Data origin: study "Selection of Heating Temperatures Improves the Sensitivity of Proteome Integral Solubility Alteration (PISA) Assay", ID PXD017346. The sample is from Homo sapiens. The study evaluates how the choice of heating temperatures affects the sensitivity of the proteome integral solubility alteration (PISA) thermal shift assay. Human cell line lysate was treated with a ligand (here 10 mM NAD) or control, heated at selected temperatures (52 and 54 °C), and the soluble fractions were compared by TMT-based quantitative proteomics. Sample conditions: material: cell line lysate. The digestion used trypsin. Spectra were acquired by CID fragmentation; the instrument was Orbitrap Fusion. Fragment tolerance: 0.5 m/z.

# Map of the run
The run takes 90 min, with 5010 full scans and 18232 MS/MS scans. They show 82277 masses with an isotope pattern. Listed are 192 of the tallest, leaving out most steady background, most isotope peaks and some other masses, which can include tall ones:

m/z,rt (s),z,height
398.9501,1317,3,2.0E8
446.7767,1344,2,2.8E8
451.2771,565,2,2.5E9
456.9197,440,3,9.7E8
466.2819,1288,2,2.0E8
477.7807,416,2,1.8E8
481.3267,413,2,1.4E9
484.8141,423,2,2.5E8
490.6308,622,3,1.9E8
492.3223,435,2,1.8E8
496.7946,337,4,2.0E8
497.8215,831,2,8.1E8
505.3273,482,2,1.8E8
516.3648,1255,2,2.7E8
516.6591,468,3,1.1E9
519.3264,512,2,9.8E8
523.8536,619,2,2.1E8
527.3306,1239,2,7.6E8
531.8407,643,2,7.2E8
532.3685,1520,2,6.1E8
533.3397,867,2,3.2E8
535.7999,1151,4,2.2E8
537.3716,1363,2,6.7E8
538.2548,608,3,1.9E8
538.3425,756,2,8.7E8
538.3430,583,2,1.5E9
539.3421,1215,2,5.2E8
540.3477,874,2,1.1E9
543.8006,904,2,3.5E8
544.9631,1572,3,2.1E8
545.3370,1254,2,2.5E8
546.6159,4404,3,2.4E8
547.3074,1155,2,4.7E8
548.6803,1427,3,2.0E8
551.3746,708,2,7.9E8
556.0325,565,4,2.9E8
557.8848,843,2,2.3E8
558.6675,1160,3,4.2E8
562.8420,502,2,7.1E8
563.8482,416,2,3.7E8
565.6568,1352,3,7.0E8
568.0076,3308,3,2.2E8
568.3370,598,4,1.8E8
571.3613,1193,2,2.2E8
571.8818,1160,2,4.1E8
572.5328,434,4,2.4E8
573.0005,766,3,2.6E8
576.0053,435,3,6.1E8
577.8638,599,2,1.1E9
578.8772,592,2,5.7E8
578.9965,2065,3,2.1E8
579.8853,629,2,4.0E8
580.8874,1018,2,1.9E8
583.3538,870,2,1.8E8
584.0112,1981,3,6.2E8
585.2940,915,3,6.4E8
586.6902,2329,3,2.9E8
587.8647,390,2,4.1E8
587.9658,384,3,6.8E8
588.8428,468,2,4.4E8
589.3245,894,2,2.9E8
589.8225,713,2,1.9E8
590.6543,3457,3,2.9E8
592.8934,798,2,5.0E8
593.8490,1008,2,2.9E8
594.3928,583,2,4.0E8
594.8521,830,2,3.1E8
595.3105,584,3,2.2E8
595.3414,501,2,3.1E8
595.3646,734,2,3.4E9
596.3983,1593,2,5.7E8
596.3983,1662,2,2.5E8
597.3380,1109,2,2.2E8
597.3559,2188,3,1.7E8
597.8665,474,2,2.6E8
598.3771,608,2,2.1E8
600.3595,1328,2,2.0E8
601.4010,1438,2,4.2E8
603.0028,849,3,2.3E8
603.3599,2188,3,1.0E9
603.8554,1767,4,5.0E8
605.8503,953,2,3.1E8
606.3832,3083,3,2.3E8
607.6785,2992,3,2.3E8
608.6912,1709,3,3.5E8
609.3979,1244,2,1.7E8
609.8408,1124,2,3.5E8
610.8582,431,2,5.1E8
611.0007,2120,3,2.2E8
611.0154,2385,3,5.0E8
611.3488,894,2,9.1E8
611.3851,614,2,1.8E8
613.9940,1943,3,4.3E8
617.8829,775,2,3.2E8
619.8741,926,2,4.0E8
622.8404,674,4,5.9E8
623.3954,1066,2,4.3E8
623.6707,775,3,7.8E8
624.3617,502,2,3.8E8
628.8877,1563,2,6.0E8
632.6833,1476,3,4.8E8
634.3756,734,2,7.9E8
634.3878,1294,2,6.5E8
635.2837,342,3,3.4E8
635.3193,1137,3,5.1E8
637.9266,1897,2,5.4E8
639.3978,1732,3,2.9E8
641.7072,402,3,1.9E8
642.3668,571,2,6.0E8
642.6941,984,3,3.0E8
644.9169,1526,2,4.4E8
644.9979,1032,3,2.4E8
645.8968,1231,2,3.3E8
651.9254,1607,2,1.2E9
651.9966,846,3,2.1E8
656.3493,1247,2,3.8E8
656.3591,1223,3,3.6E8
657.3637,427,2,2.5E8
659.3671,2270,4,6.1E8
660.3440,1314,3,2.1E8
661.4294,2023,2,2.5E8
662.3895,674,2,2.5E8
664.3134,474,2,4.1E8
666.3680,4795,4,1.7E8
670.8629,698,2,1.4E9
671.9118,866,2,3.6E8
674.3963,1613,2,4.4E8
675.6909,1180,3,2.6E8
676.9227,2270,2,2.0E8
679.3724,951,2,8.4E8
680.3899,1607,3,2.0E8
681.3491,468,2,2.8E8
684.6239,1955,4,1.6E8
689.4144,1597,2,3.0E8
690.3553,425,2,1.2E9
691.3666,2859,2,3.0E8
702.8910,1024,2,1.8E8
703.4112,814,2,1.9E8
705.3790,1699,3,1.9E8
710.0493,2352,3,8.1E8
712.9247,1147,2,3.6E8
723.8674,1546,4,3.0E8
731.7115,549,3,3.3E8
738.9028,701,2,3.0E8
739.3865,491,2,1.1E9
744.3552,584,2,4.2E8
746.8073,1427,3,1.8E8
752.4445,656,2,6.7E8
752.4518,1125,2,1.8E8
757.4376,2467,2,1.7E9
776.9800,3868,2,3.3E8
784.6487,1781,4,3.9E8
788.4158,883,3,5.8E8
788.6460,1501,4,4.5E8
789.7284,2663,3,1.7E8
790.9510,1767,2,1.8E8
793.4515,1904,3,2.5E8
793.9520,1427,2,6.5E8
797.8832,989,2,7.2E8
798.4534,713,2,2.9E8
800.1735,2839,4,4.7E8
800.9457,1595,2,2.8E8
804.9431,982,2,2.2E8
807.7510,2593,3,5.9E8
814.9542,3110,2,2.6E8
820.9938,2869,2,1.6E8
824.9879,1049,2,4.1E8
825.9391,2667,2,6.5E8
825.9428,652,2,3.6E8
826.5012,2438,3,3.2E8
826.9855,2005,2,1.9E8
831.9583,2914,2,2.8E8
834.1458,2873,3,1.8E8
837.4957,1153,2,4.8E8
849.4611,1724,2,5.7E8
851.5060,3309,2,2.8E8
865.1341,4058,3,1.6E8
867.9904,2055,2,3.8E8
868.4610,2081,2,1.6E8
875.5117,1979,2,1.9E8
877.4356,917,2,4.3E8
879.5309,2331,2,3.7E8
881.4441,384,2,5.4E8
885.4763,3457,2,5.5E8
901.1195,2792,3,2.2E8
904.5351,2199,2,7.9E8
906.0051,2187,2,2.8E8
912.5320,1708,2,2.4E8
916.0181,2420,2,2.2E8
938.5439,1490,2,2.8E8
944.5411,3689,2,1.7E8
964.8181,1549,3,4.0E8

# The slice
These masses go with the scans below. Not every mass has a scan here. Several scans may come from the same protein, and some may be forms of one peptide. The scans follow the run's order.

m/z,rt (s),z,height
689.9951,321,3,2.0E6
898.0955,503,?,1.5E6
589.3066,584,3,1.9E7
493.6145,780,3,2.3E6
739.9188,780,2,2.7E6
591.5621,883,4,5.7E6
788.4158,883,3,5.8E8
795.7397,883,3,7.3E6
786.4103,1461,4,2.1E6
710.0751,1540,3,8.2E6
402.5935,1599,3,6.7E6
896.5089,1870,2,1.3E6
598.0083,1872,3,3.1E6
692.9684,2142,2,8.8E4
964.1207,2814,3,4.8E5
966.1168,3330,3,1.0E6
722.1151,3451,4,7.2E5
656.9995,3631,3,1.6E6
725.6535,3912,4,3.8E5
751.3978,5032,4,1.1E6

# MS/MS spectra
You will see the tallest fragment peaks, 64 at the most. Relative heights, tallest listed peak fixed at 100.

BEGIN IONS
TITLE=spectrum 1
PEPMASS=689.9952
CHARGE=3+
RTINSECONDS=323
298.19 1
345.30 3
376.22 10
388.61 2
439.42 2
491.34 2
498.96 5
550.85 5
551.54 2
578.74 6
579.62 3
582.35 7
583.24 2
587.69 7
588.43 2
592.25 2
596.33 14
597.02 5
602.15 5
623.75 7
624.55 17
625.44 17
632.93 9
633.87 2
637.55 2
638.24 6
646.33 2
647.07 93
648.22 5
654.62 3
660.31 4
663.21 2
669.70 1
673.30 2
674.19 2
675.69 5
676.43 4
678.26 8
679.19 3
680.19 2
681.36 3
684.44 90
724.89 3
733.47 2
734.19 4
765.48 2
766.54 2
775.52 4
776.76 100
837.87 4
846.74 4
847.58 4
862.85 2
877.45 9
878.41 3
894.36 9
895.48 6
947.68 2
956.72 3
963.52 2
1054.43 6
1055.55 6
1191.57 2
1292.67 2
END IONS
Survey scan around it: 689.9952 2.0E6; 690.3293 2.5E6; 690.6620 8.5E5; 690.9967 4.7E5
Top hit: [TMT6plex]-DAGEYEC[Carbamidomethyl]HTPSTDK[TMT6plex]
Confidence in the match: near certain
From: Immunoglobulin superfamily member 3 (IGSF3, O75054)
Assigned peaks:
376.22	y1
491.34	y2
592.25	y3
877.45	y6
345.30	b1
602.15	b4
894.36	b6
1054.43	b7
596.33	b8++
647.07	b9++
846.74	b13++
578.74	y8-H2O++
724.89	y10-H2O++
837.87	b13-H2O++
878.41	y6 M+1
895.48	b6 M+1

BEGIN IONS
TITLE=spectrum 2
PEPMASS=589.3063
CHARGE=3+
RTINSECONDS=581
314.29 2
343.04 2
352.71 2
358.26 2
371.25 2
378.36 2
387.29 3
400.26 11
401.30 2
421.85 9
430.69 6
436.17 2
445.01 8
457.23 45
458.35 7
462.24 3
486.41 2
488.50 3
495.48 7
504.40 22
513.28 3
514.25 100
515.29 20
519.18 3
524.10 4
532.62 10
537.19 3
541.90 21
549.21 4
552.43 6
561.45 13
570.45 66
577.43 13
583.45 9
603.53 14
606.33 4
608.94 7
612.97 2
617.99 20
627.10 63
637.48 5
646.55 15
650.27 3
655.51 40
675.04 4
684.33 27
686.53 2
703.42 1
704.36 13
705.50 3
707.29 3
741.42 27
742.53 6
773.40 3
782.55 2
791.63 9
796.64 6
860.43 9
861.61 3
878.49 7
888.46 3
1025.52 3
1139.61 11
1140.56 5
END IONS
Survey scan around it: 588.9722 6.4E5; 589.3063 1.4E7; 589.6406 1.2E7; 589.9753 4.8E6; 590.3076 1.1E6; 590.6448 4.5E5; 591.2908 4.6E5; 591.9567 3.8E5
Top hit: [TMT6plex]-QSSATSSFGGLGGGS[Dehydrated]VR
Confidence in the match: likely
From: Keratin, type I cytoskeletal 19 (KRT19, P08727) (or a close relative), if the peptide is right
Assigned peaks:
400.26	y4
457.23	y5
514.25	y6
684.33	y8
741.42	y9
888.46	y10
488.50	y11++
358.26	b1
603.53	b4
704.36	b5
791.63	b6
878.49	b7
1025.52	b8
513.28	b8++
541.90	b9++
1139.61	b10
570.45	b10++
627.10	b11++
655.51	b12++
796.64	b16++
773.40	b6-H2O
860.43	b7-H2O
561.45	b10-H2O++
646.55	b12-H2O++
504.40	b8-H2O++ or a3
617.99	y14++ or b11-H2O++
583.45	p-H2O+++
401.30	y4 M+1
458.35	y5 M+1
705.50	b5 M+1
742.53	y9 M+1
861.61	b7-H2O M+1
1140.56	b10 M+1

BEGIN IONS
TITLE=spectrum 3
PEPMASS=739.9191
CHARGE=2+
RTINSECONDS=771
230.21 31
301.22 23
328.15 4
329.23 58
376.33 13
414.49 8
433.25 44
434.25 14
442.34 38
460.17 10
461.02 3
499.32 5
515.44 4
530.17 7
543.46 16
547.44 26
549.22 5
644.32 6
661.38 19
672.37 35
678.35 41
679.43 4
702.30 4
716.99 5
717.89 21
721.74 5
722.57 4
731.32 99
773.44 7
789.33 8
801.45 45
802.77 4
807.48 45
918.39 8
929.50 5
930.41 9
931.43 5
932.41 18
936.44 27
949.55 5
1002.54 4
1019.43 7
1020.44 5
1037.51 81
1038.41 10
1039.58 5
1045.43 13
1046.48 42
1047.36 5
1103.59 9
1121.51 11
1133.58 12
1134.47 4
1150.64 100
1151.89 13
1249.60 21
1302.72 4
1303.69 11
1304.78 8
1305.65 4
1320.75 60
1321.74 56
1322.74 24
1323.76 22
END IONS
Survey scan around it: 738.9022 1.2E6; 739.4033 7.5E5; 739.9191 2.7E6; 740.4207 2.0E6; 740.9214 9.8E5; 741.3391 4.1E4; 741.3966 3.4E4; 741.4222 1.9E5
Top hit: [TMT6plex]-VITEEMNGK[TMT6plex]
Confidence in the match: near certain
From: Band 4.1-like protein 2 (EPB41L2, O43491)
Assigned peaks:
376.33	y1
433.25	y2
547.44	y3
678.35	y4
807.48	y5
936.44	y6
1037.51	y7
1150.64	y8
329.23	b1
442.34	b2
543.46	b3
672.37	b4
801.45	b5
932.41	b6
1046.48	b7
1103.59	b8
661.38	y4-NH3
789.33	y5-H2O
918.39	y6-H2O
1019.43	y7-H2O
1133.58	y8-NH3
301.22	a1
515.44	a3
644.32	a4
773.44	a5
731.32	p-H2O++
434.25	y2 M+1
679.43	y4 M+1
1038.41	y7 M+1
1047.36	b7 M+1
1134.47	y8-NH3 M+1

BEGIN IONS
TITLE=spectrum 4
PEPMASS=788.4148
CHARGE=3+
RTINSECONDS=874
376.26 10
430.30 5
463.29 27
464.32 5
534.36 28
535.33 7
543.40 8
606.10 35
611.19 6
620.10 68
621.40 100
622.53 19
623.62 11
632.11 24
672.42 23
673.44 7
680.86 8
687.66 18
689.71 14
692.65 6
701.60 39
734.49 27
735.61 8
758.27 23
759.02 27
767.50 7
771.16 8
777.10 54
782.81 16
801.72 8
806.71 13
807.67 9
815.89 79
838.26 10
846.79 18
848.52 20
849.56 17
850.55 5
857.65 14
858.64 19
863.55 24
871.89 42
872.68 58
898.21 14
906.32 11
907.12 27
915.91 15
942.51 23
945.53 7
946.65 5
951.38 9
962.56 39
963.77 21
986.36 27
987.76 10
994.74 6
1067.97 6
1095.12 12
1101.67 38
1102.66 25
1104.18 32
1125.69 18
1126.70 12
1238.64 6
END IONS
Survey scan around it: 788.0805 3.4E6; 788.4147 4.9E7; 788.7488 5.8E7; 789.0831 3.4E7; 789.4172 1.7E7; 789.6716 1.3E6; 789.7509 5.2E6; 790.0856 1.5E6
Top hit: [TMT6plex]-SLLEGQEDHYNNLSASK[TMT6plex]
Confidence in the match: near certain
From: Keratin, type I cytoskeletal 19 (KRT19, P08727) (or a close relative)
Assigned peaks:
376.26	y1
463.29	y2
534.36	y3
621.40	y4
734.49	y5
848.52	y6
962.56	y7
1125.69	y8
632.11	y9++
689.71	y10++
430.30	b2
543.40	b3
672.42	b4
857.65	b6
1101.67	b8
1238.64	b9
620.10	b9++
701.60	b10++
758.27	b11++
871.89	b13++
915.91	b14++
994.74	b16++
945.53	y7-NH3
464.32	y2 M+1
535.33	y3 M+1
622.53	y4 M+1
673.44	b4 M+1
735.61	y5 M+1
946.65	y7-NH3 M+1
1102.66	b8 M+1
1126.70	y8 M+1

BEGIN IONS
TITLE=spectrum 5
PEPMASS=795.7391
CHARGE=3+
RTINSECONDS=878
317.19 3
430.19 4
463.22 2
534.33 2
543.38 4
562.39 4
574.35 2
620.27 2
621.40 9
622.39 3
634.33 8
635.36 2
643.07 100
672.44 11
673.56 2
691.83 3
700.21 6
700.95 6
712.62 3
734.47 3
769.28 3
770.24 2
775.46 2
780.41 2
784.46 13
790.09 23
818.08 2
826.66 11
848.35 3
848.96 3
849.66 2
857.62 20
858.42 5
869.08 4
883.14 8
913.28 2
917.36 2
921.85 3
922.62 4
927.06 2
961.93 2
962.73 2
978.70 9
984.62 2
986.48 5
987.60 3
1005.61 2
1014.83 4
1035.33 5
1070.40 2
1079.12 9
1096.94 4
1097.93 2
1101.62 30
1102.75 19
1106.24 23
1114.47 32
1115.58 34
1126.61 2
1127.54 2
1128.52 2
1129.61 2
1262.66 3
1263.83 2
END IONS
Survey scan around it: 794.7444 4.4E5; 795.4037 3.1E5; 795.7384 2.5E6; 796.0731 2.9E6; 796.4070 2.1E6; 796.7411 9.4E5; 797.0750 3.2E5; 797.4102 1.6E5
Top hit: none found

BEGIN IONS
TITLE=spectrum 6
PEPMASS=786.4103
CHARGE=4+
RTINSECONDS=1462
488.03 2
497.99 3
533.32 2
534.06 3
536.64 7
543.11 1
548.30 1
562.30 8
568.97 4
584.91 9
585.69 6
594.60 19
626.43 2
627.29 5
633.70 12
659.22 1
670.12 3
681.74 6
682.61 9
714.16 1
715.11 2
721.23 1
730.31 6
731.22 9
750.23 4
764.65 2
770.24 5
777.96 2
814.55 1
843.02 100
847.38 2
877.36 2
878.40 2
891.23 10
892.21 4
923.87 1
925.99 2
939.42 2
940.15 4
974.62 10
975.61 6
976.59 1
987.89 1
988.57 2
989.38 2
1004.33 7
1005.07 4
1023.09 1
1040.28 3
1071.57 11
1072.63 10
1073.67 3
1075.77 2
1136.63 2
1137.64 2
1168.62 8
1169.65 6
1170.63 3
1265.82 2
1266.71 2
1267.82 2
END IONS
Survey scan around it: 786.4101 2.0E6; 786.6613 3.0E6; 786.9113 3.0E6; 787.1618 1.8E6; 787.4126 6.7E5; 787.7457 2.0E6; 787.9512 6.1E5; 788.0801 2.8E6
Top hit: [TMT6plex]-LTMSAGGFAAPGHAAGGPPPPPPPLGPHSNR
Confidence in the match: very likely
From: Probable E3 ubiquitin-protein ligase IRF2BPL (IRF2BPL, Q9H1B7)
Assigned peaks:
877.36	y8
974.62	y9
1071.57	y10
1168.62	y11
584.91	y11++
1265.82	y12
633.70	y12++
847.38	b7
1136.63	b10
891.23	b18++
975.61	y9 M+1
1137.64	b10 M+1
1169.65	y11 M+1
1266.71	y12 M+1

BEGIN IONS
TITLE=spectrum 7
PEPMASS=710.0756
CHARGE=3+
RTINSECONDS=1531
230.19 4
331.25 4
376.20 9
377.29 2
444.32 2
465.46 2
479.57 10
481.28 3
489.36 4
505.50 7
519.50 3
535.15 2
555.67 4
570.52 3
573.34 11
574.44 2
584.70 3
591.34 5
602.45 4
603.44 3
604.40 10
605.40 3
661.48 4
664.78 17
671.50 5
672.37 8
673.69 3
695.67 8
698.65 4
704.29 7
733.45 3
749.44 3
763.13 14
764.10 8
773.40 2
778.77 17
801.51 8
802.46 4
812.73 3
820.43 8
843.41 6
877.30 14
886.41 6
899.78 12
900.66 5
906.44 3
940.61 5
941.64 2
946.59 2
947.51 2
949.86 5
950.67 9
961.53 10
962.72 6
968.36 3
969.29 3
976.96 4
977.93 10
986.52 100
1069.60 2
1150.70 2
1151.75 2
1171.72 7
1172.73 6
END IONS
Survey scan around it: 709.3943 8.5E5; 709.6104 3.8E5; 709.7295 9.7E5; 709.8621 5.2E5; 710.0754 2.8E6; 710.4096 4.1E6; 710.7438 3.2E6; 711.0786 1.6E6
Top hit: [TMT6plex]-TLEVERPLPMEVEK[TMT6plex]
Confidence in the match: near certain
From: Hepatoma-derived growth factor (HDGF, P51858)
Assigned peaks:
376.20	y1
604.40	y3
733.45	y4
961.53	y6
481.28	y6++
1171.72	y8
664.78	y9++
778.77	y11++
899.78	y13++
331.25	b1
444.32	b2
573.34	b3
672.37	b4
801.51	b5
479.57	b6++
698.65	b10++
763.13	b11++
877.30	b13++
940.61	b6-NH3
1150.70	b8-NH3
377.29	y1 M+1
574.44	b3 M+1
605.40	y3 M+1
802.46	b5 M+1
941.64	b6-NH3 M+1
962.72	y6 M+1
1151.75	b8-NH3 M+1
1172.73	y8 M+1

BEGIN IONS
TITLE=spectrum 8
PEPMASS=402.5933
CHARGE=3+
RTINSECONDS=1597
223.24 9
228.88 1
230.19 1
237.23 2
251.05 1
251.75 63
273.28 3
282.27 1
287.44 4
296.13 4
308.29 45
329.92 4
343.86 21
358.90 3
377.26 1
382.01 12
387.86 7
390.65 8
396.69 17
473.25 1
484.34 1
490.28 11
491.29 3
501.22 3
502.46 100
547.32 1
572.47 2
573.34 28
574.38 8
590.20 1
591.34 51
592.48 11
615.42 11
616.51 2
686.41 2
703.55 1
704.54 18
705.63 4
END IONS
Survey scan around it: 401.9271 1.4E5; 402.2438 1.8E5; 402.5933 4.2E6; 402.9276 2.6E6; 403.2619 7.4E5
Top hit: [TMT6plex]-FLTLGS[Dehydrated]K[TMT6plex]
Confidence in the match: very likely
From: Band 4.1-like protein 2 (EPB41L2, O43491) (or a close relative)
Assigned peaks:
223.24	y2++
502.46	y3
251.75	y3++
615.42	y4
308.29	y4++
358.90	y5++
490.28	b2
591.34	b3
704.54	b4
573.34	b3-H2O
343.86	b4-H2O++
396.69	p-H2O+++
491.29	b2 M+1
574.38	b3-H2O M+1
592.48	b3 M+1
616.51	y4 M+1
705.63	b4 M+1

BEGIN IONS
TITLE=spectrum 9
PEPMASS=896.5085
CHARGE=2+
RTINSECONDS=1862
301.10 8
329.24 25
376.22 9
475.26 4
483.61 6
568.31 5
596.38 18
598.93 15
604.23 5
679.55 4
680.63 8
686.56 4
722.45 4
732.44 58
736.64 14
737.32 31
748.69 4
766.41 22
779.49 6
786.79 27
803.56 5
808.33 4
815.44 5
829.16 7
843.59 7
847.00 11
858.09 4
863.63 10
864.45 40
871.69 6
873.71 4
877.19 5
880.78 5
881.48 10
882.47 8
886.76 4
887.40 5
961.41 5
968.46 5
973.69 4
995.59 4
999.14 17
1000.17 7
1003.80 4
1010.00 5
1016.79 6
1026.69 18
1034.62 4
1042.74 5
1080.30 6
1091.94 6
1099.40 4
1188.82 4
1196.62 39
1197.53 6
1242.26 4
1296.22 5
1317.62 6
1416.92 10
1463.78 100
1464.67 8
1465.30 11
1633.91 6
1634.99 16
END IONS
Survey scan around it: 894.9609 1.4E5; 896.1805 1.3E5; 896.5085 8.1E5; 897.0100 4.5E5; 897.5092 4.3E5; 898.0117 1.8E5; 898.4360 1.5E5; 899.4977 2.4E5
Top hit: [TMT6plex]-VPGLPMSDQYVK[TMT6plex]
Confidence in the match: near certain
From: AP-3 complex subunit delta-1 (AP3D1, O14617)
Assigned peaks:
376.22	y1
475.26	y2
766.41	y4
881.48	y5
968.46	y6
1196.62	y8
598.93	y8++
1463.78	y11
732.44	y11++
329.24	b1
596.38	b4
1026.69	b8
1317.62	b10
1416.92	b11
863.63	y5-H2O
864.45	y5-NH3
301.10	a1
568.31	a4
1197.53	y8 M+1
1464.67	y11 M+1

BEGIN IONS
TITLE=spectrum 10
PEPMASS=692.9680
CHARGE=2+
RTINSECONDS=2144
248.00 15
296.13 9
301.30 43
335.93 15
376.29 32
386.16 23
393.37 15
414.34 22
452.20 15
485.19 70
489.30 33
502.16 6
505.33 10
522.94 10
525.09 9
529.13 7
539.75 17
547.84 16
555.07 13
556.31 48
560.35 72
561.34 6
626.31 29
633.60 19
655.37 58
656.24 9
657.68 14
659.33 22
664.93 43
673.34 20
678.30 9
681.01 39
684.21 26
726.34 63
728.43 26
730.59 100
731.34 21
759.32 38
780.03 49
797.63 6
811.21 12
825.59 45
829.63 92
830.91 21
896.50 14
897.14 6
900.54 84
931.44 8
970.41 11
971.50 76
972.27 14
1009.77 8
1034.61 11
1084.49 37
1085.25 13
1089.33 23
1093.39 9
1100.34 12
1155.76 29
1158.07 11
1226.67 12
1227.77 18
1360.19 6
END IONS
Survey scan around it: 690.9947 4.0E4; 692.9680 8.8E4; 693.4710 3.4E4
Top hit: [TMT6plex]-AIAAVAVALK[TMT6plex]
Confidence in the match: near certain
From: Serine hydroxymethyltransferase, mitochondrial (SHMT2, P34897)
Assigned peaks:
376.29	y1
489.30	y2
560.35	y3
659.33	y4
730.59	y5
829.63	y6
900.54	y7
971.50	y8
1084.49	y9
301.30	b1
414.34	b2
485.19	b3
556.31	b4
655.37	b5
726.34	b6
825.59	b7
896.50	b8
1009.77	b9
386.16	a2
797.63	a7
684.21	p-H2O++
561.34	y3 M+1
656.24	b5 M+1

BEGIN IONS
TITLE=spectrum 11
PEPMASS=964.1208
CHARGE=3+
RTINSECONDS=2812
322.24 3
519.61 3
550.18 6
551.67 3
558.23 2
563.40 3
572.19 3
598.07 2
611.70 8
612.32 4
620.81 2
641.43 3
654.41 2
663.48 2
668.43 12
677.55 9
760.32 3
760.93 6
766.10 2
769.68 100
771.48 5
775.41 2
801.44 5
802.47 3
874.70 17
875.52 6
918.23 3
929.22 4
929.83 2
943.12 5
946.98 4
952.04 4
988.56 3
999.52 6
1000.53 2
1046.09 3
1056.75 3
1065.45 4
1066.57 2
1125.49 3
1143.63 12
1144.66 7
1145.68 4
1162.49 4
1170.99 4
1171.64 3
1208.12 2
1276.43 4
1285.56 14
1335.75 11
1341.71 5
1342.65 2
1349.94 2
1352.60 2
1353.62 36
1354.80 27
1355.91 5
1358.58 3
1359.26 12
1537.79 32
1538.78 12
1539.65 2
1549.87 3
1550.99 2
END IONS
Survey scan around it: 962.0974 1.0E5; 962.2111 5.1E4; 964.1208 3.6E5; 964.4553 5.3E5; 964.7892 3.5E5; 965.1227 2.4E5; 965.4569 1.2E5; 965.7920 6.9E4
Top hit: [TMT6plex]-YTFC[Carbamidomethyl]PTGSPIPVM[Oxidation]EGDDDIEVFR
Confidence in the match: near certain
From: Bis(monoacylglycero)phosphate synthase CLN5 (CLN5, O75503)
Assigned peaks:
322.24	y2
663.48	y5
1065.45	y9
1341.71	y11
1537.79	y13
769.68	y13++
874.70	y15++
918.23	y16++
641.43	b3
801.44	b4
999.52	b6
1143.63	b8
1353.62	b10
677.55	b10++
1549.87	b12
1285.56	b21++
1335.75	b10-H2O
668.43	b10-H2O++
802.47	b4 M+1
1000.53	b6 M+1
1066.57	y9 M+1
1144.66	b8 M+1
1342.65	y11 M+1
1354.80	b10 M+1
1538.78	y13 M+1
1550.99	b12 M+1

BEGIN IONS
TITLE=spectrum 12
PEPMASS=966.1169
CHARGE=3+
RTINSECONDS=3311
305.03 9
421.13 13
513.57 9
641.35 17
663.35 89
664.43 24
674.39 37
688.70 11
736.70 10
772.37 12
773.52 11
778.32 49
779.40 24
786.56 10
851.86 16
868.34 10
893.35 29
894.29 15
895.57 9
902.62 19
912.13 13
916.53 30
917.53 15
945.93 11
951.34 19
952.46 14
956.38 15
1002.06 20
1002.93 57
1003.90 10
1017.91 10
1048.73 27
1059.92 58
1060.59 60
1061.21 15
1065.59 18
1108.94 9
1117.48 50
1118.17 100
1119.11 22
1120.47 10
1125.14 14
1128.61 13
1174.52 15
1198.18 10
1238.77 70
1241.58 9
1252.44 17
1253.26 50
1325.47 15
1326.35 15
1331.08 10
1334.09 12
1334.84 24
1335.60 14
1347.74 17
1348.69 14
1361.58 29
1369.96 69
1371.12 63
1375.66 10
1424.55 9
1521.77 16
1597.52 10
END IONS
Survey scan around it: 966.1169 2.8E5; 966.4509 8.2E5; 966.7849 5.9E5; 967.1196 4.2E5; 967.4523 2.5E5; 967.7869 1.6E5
Top hit: [TMT6plex]-YTFC[Carbamidomethyl]PTGSPIPVMEGDDDIEVFR, carrying a sodium ion in place of a proton (+21.982 Da) at an undetermined site
Confidence in the match: toss-up
From: Bis(monoacylglycero)phosphate synthase CLN5 (CLN5, O75503), if the peptide is right
Assigned peaks:
421.13	y3
663.35	y5
778.32	y6
893.35	y7
1065.59	y9
674.39	y11++
772.37	y13++
1048.73	y19++
1128.61	y20++
1252.44	y22++
641.35	b3
916.53	b14++
1002.93	b16++
1059.92	b17++
1117.48	b18++
1174.52	b19++
1238.77	b20++
1361.58	b22++
664.43	y5 M+1
779.40	y6 M+1
894.29	y7 M+1

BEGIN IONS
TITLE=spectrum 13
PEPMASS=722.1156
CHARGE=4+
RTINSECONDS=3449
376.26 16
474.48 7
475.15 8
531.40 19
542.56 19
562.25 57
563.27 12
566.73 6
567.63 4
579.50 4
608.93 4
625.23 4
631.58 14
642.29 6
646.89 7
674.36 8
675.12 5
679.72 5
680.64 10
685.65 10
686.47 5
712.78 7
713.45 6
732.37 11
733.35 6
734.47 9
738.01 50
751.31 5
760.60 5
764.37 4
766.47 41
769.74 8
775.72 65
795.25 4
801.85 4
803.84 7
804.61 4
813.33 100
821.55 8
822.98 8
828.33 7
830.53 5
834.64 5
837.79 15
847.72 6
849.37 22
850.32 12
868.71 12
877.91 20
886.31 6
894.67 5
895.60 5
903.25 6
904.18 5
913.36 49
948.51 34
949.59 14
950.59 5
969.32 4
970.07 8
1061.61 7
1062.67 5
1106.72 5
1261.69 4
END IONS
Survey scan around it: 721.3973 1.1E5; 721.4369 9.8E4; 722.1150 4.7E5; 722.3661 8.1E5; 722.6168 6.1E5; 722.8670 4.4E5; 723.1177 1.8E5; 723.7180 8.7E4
Top hit: no reliable match

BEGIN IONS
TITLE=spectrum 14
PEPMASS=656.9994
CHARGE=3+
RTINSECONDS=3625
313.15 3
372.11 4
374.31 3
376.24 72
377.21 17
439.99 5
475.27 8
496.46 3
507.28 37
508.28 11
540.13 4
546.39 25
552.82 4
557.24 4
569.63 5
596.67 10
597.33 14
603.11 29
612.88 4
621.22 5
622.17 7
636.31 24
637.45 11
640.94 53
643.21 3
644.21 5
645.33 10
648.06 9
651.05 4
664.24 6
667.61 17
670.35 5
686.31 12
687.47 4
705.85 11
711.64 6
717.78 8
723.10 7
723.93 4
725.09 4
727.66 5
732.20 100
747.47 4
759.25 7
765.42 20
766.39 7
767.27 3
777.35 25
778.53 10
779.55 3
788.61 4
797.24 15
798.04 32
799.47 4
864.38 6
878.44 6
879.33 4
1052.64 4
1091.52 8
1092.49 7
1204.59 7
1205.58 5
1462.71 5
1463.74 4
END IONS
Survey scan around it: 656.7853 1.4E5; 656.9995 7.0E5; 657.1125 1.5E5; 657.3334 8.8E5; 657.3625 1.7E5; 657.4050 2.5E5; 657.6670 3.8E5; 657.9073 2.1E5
Top hit: C[Carbamidomethyl]SDSTLLSNLLEEMK[TMT6plex]
Confidence in the match: near certain
From: AP-3 complex subunit delta-1 (AP3D1, O14617)
Assigned peaks:
376.24	y1
507.28	y2
636.31	y3
765.42	y4
878.44	y5
496.46	y6++
596.67	y8++
664.24	b6
777.35	b7
864.38	b8
1091.52	b10
546.39	b10++
1204.59	b11
603.11	b11++
667.61	b12++
1462.71	b13
732.20	b13++
797.24	b14++
747.47	y4-H2O
377.21	y1 M+1
508.28	y2 M+1
637.45	y3 M+1
766.39	y4 M+1
778.53	b7 M+1
879.33	y5 M+1
1092.49	b10 M+1
1205.58	b11 M+1
1463.74	b13 M+1

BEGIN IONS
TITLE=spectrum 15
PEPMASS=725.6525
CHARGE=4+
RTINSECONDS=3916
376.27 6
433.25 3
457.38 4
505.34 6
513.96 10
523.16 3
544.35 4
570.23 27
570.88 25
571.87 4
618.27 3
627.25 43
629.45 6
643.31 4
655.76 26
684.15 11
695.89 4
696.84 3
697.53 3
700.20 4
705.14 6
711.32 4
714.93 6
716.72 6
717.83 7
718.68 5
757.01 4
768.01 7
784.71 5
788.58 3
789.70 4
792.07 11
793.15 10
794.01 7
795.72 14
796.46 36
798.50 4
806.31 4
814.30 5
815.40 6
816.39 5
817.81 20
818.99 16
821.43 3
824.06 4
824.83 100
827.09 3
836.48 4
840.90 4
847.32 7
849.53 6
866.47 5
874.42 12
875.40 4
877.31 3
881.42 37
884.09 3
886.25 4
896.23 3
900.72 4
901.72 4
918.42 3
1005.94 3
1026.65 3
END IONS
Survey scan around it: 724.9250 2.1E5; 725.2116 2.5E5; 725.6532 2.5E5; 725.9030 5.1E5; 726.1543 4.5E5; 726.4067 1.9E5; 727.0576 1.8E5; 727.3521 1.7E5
Top hit: [TMT6plex]-SLDLTGPLLLGGVPNLPEDFPVHNR
Confidence in the match: likely
From: Cadherin EGF LAG seven-pass G-type receptor 1 (CELSR1, Q9NYQ6), if the peptide is right
Assigned peaks:
795.72	y14++
824.83	y15++
881.42	y16++
1026.65	b8
513.96	b8++
627.25	b10++
684.15	b12++

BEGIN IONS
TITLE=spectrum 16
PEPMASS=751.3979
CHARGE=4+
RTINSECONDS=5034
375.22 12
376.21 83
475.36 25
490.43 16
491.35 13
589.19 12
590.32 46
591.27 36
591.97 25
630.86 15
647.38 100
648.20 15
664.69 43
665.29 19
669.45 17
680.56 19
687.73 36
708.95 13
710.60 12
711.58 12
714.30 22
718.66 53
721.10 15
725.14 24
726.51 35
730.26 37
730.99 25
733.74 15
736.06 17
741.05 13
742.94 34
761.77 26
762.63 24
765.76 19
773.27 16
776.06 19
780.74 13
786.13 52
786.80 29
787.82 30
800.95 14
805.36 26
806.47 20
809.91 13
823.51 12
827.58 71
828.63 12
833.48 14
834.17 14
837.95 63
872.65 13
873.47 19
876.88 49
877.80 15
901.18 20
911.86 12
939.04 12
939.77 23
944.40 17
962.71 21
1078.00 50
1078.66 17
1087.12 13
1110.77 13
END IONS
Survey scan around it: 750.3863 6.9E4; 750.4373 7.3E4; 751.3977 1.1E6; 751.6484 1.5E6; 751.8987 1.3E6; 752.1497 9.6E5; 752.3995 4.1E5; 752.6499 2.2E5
Top hit: C[Carbamidomethyl]PLVGSNVPWAFMQGEIATILAGDVK[TMT6plex]
Confidence in the match: very likely
From: Probable E3 ubiquitin-protein ligase IRF2BPL (IRF2BPL, Q9H1B7) (or a close relative)
Assigned peaks:
376.21	y1
475.36	y2
590.32	y3
647.38	y4
718.66	y5
837.95	y14++
911.86	y15++
827.58	b8
730.26	b13++
944.40	y7 or b17++
648.20	y4 M+1
828.63	b8 M+1

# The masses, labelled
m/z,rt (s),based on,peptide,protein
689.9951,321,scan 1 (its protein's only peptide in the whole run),[TMT6plex]-DAGEYEC[Carbamidomethyl]HTPSTDK[TMT6plex],IGSF3 (rests on one peptide)
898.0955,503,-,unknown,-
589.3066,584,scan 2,[TMT6plex]-QSSATSSFGGLGGGS[Dehydrated]VR (uncertain),"KRT19 (or a close relative), if the peptide is right"
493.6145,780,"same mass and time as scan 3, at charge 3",[TMT6plex]-VITEEMNGK[TMT6plex],EPB41L2
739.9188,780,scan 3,[TMT6plex]-VITEEMNGK[TMT6plex],EPB41L2
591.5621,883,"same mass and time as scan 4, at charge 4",[TMT6plex]-SLLEGQEDHYNNLSASK[TMT6plex],KRT19 (or a close relative)
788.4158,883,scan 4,[TMT6plex]-SLLEGQEDHYNNLSASK[TMT6plex],KRT19 (or a close relative)
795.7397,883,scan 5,unknown,-
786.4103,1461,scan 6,[TMT6plex]-LTMSAGGFAAPGHAAGGPPPPPPPLGPHSNR,IRF2BPL
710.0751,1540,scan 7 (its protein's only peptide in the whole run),[TMT6plex]-TLEVERPLPMEVEK[TMT6plex],HDGF (rests on one peptide)
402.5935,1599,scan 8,[TMT6plex]-FLTLGS[Dehydrated]K[TMT6plex],EPB41L2 (or a close relative)
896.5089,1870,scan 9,[TMT6plex]-VPGLPMSDQYVK[TMT6plex],AP3D1
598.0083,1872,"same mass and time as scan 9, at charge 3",[TMT6plex]-VPGLPMSDQYVK[TMT6plex],AP3D1
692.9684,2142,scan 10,[TMT6plex]-AIAAVAVALK[TMT6plex],SHMT2
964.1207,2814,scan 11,[TMT6plex]-YTFC[Carbamidomethyl]PTGSPIPVM[Oxidation]EGDDDIEVFR,CLN5
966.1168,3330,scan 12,"[TMT6plex]-YTFC[Carbamidomethyl]PTGSPIPVMEGDDDIEVFR plus a sodium ion in place of a proton (+21.982 Da), site not determined (only a guess)","CLN5, if the peptide is right"
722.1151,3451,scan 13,unknown,-
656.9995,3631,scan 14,C[Carbamidomethyl]SDSTLLSNLLEEMK[TMT6plex],AP3D1
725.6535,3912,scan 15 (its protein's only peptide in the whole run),[TMT6plex]-SLDLTGPLLLGGVPNLPEDFPVHNR (uncertain),"CELSR1, if the peptide is right (rests on one peptide)"
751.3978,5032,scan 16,C[Carbamidomethyl]PLVGSNVPWAFMQGEIATILAGDVK[TMT6plex],IRF2BPL (or a close relative)

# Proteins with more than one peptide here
- Scans 3 and 8: 2 peptides of Band 4.1-like protein 2 (EPB41L2, O43491). These scans cover residues 508-514 and 704-712 of its 1005 residues. 1 of the peptides could also come from a close relative.
- Scans 6 and 16: 2 peptides of Probable E3 ubiquitin-protein ligase IRF2BPL (IRF2BPL, Q9H1B7). These scans cover residues 579-609 and 764-789 of its 796 residues. 1 of the peptides could also come from a close relative.
- Scans 9 and 14: 2 peptides of AP-3 complex subunit delta-1 (AP3D1, O14617). These scans cover residues 715-726 and 1133-1147 of its 1153 residues.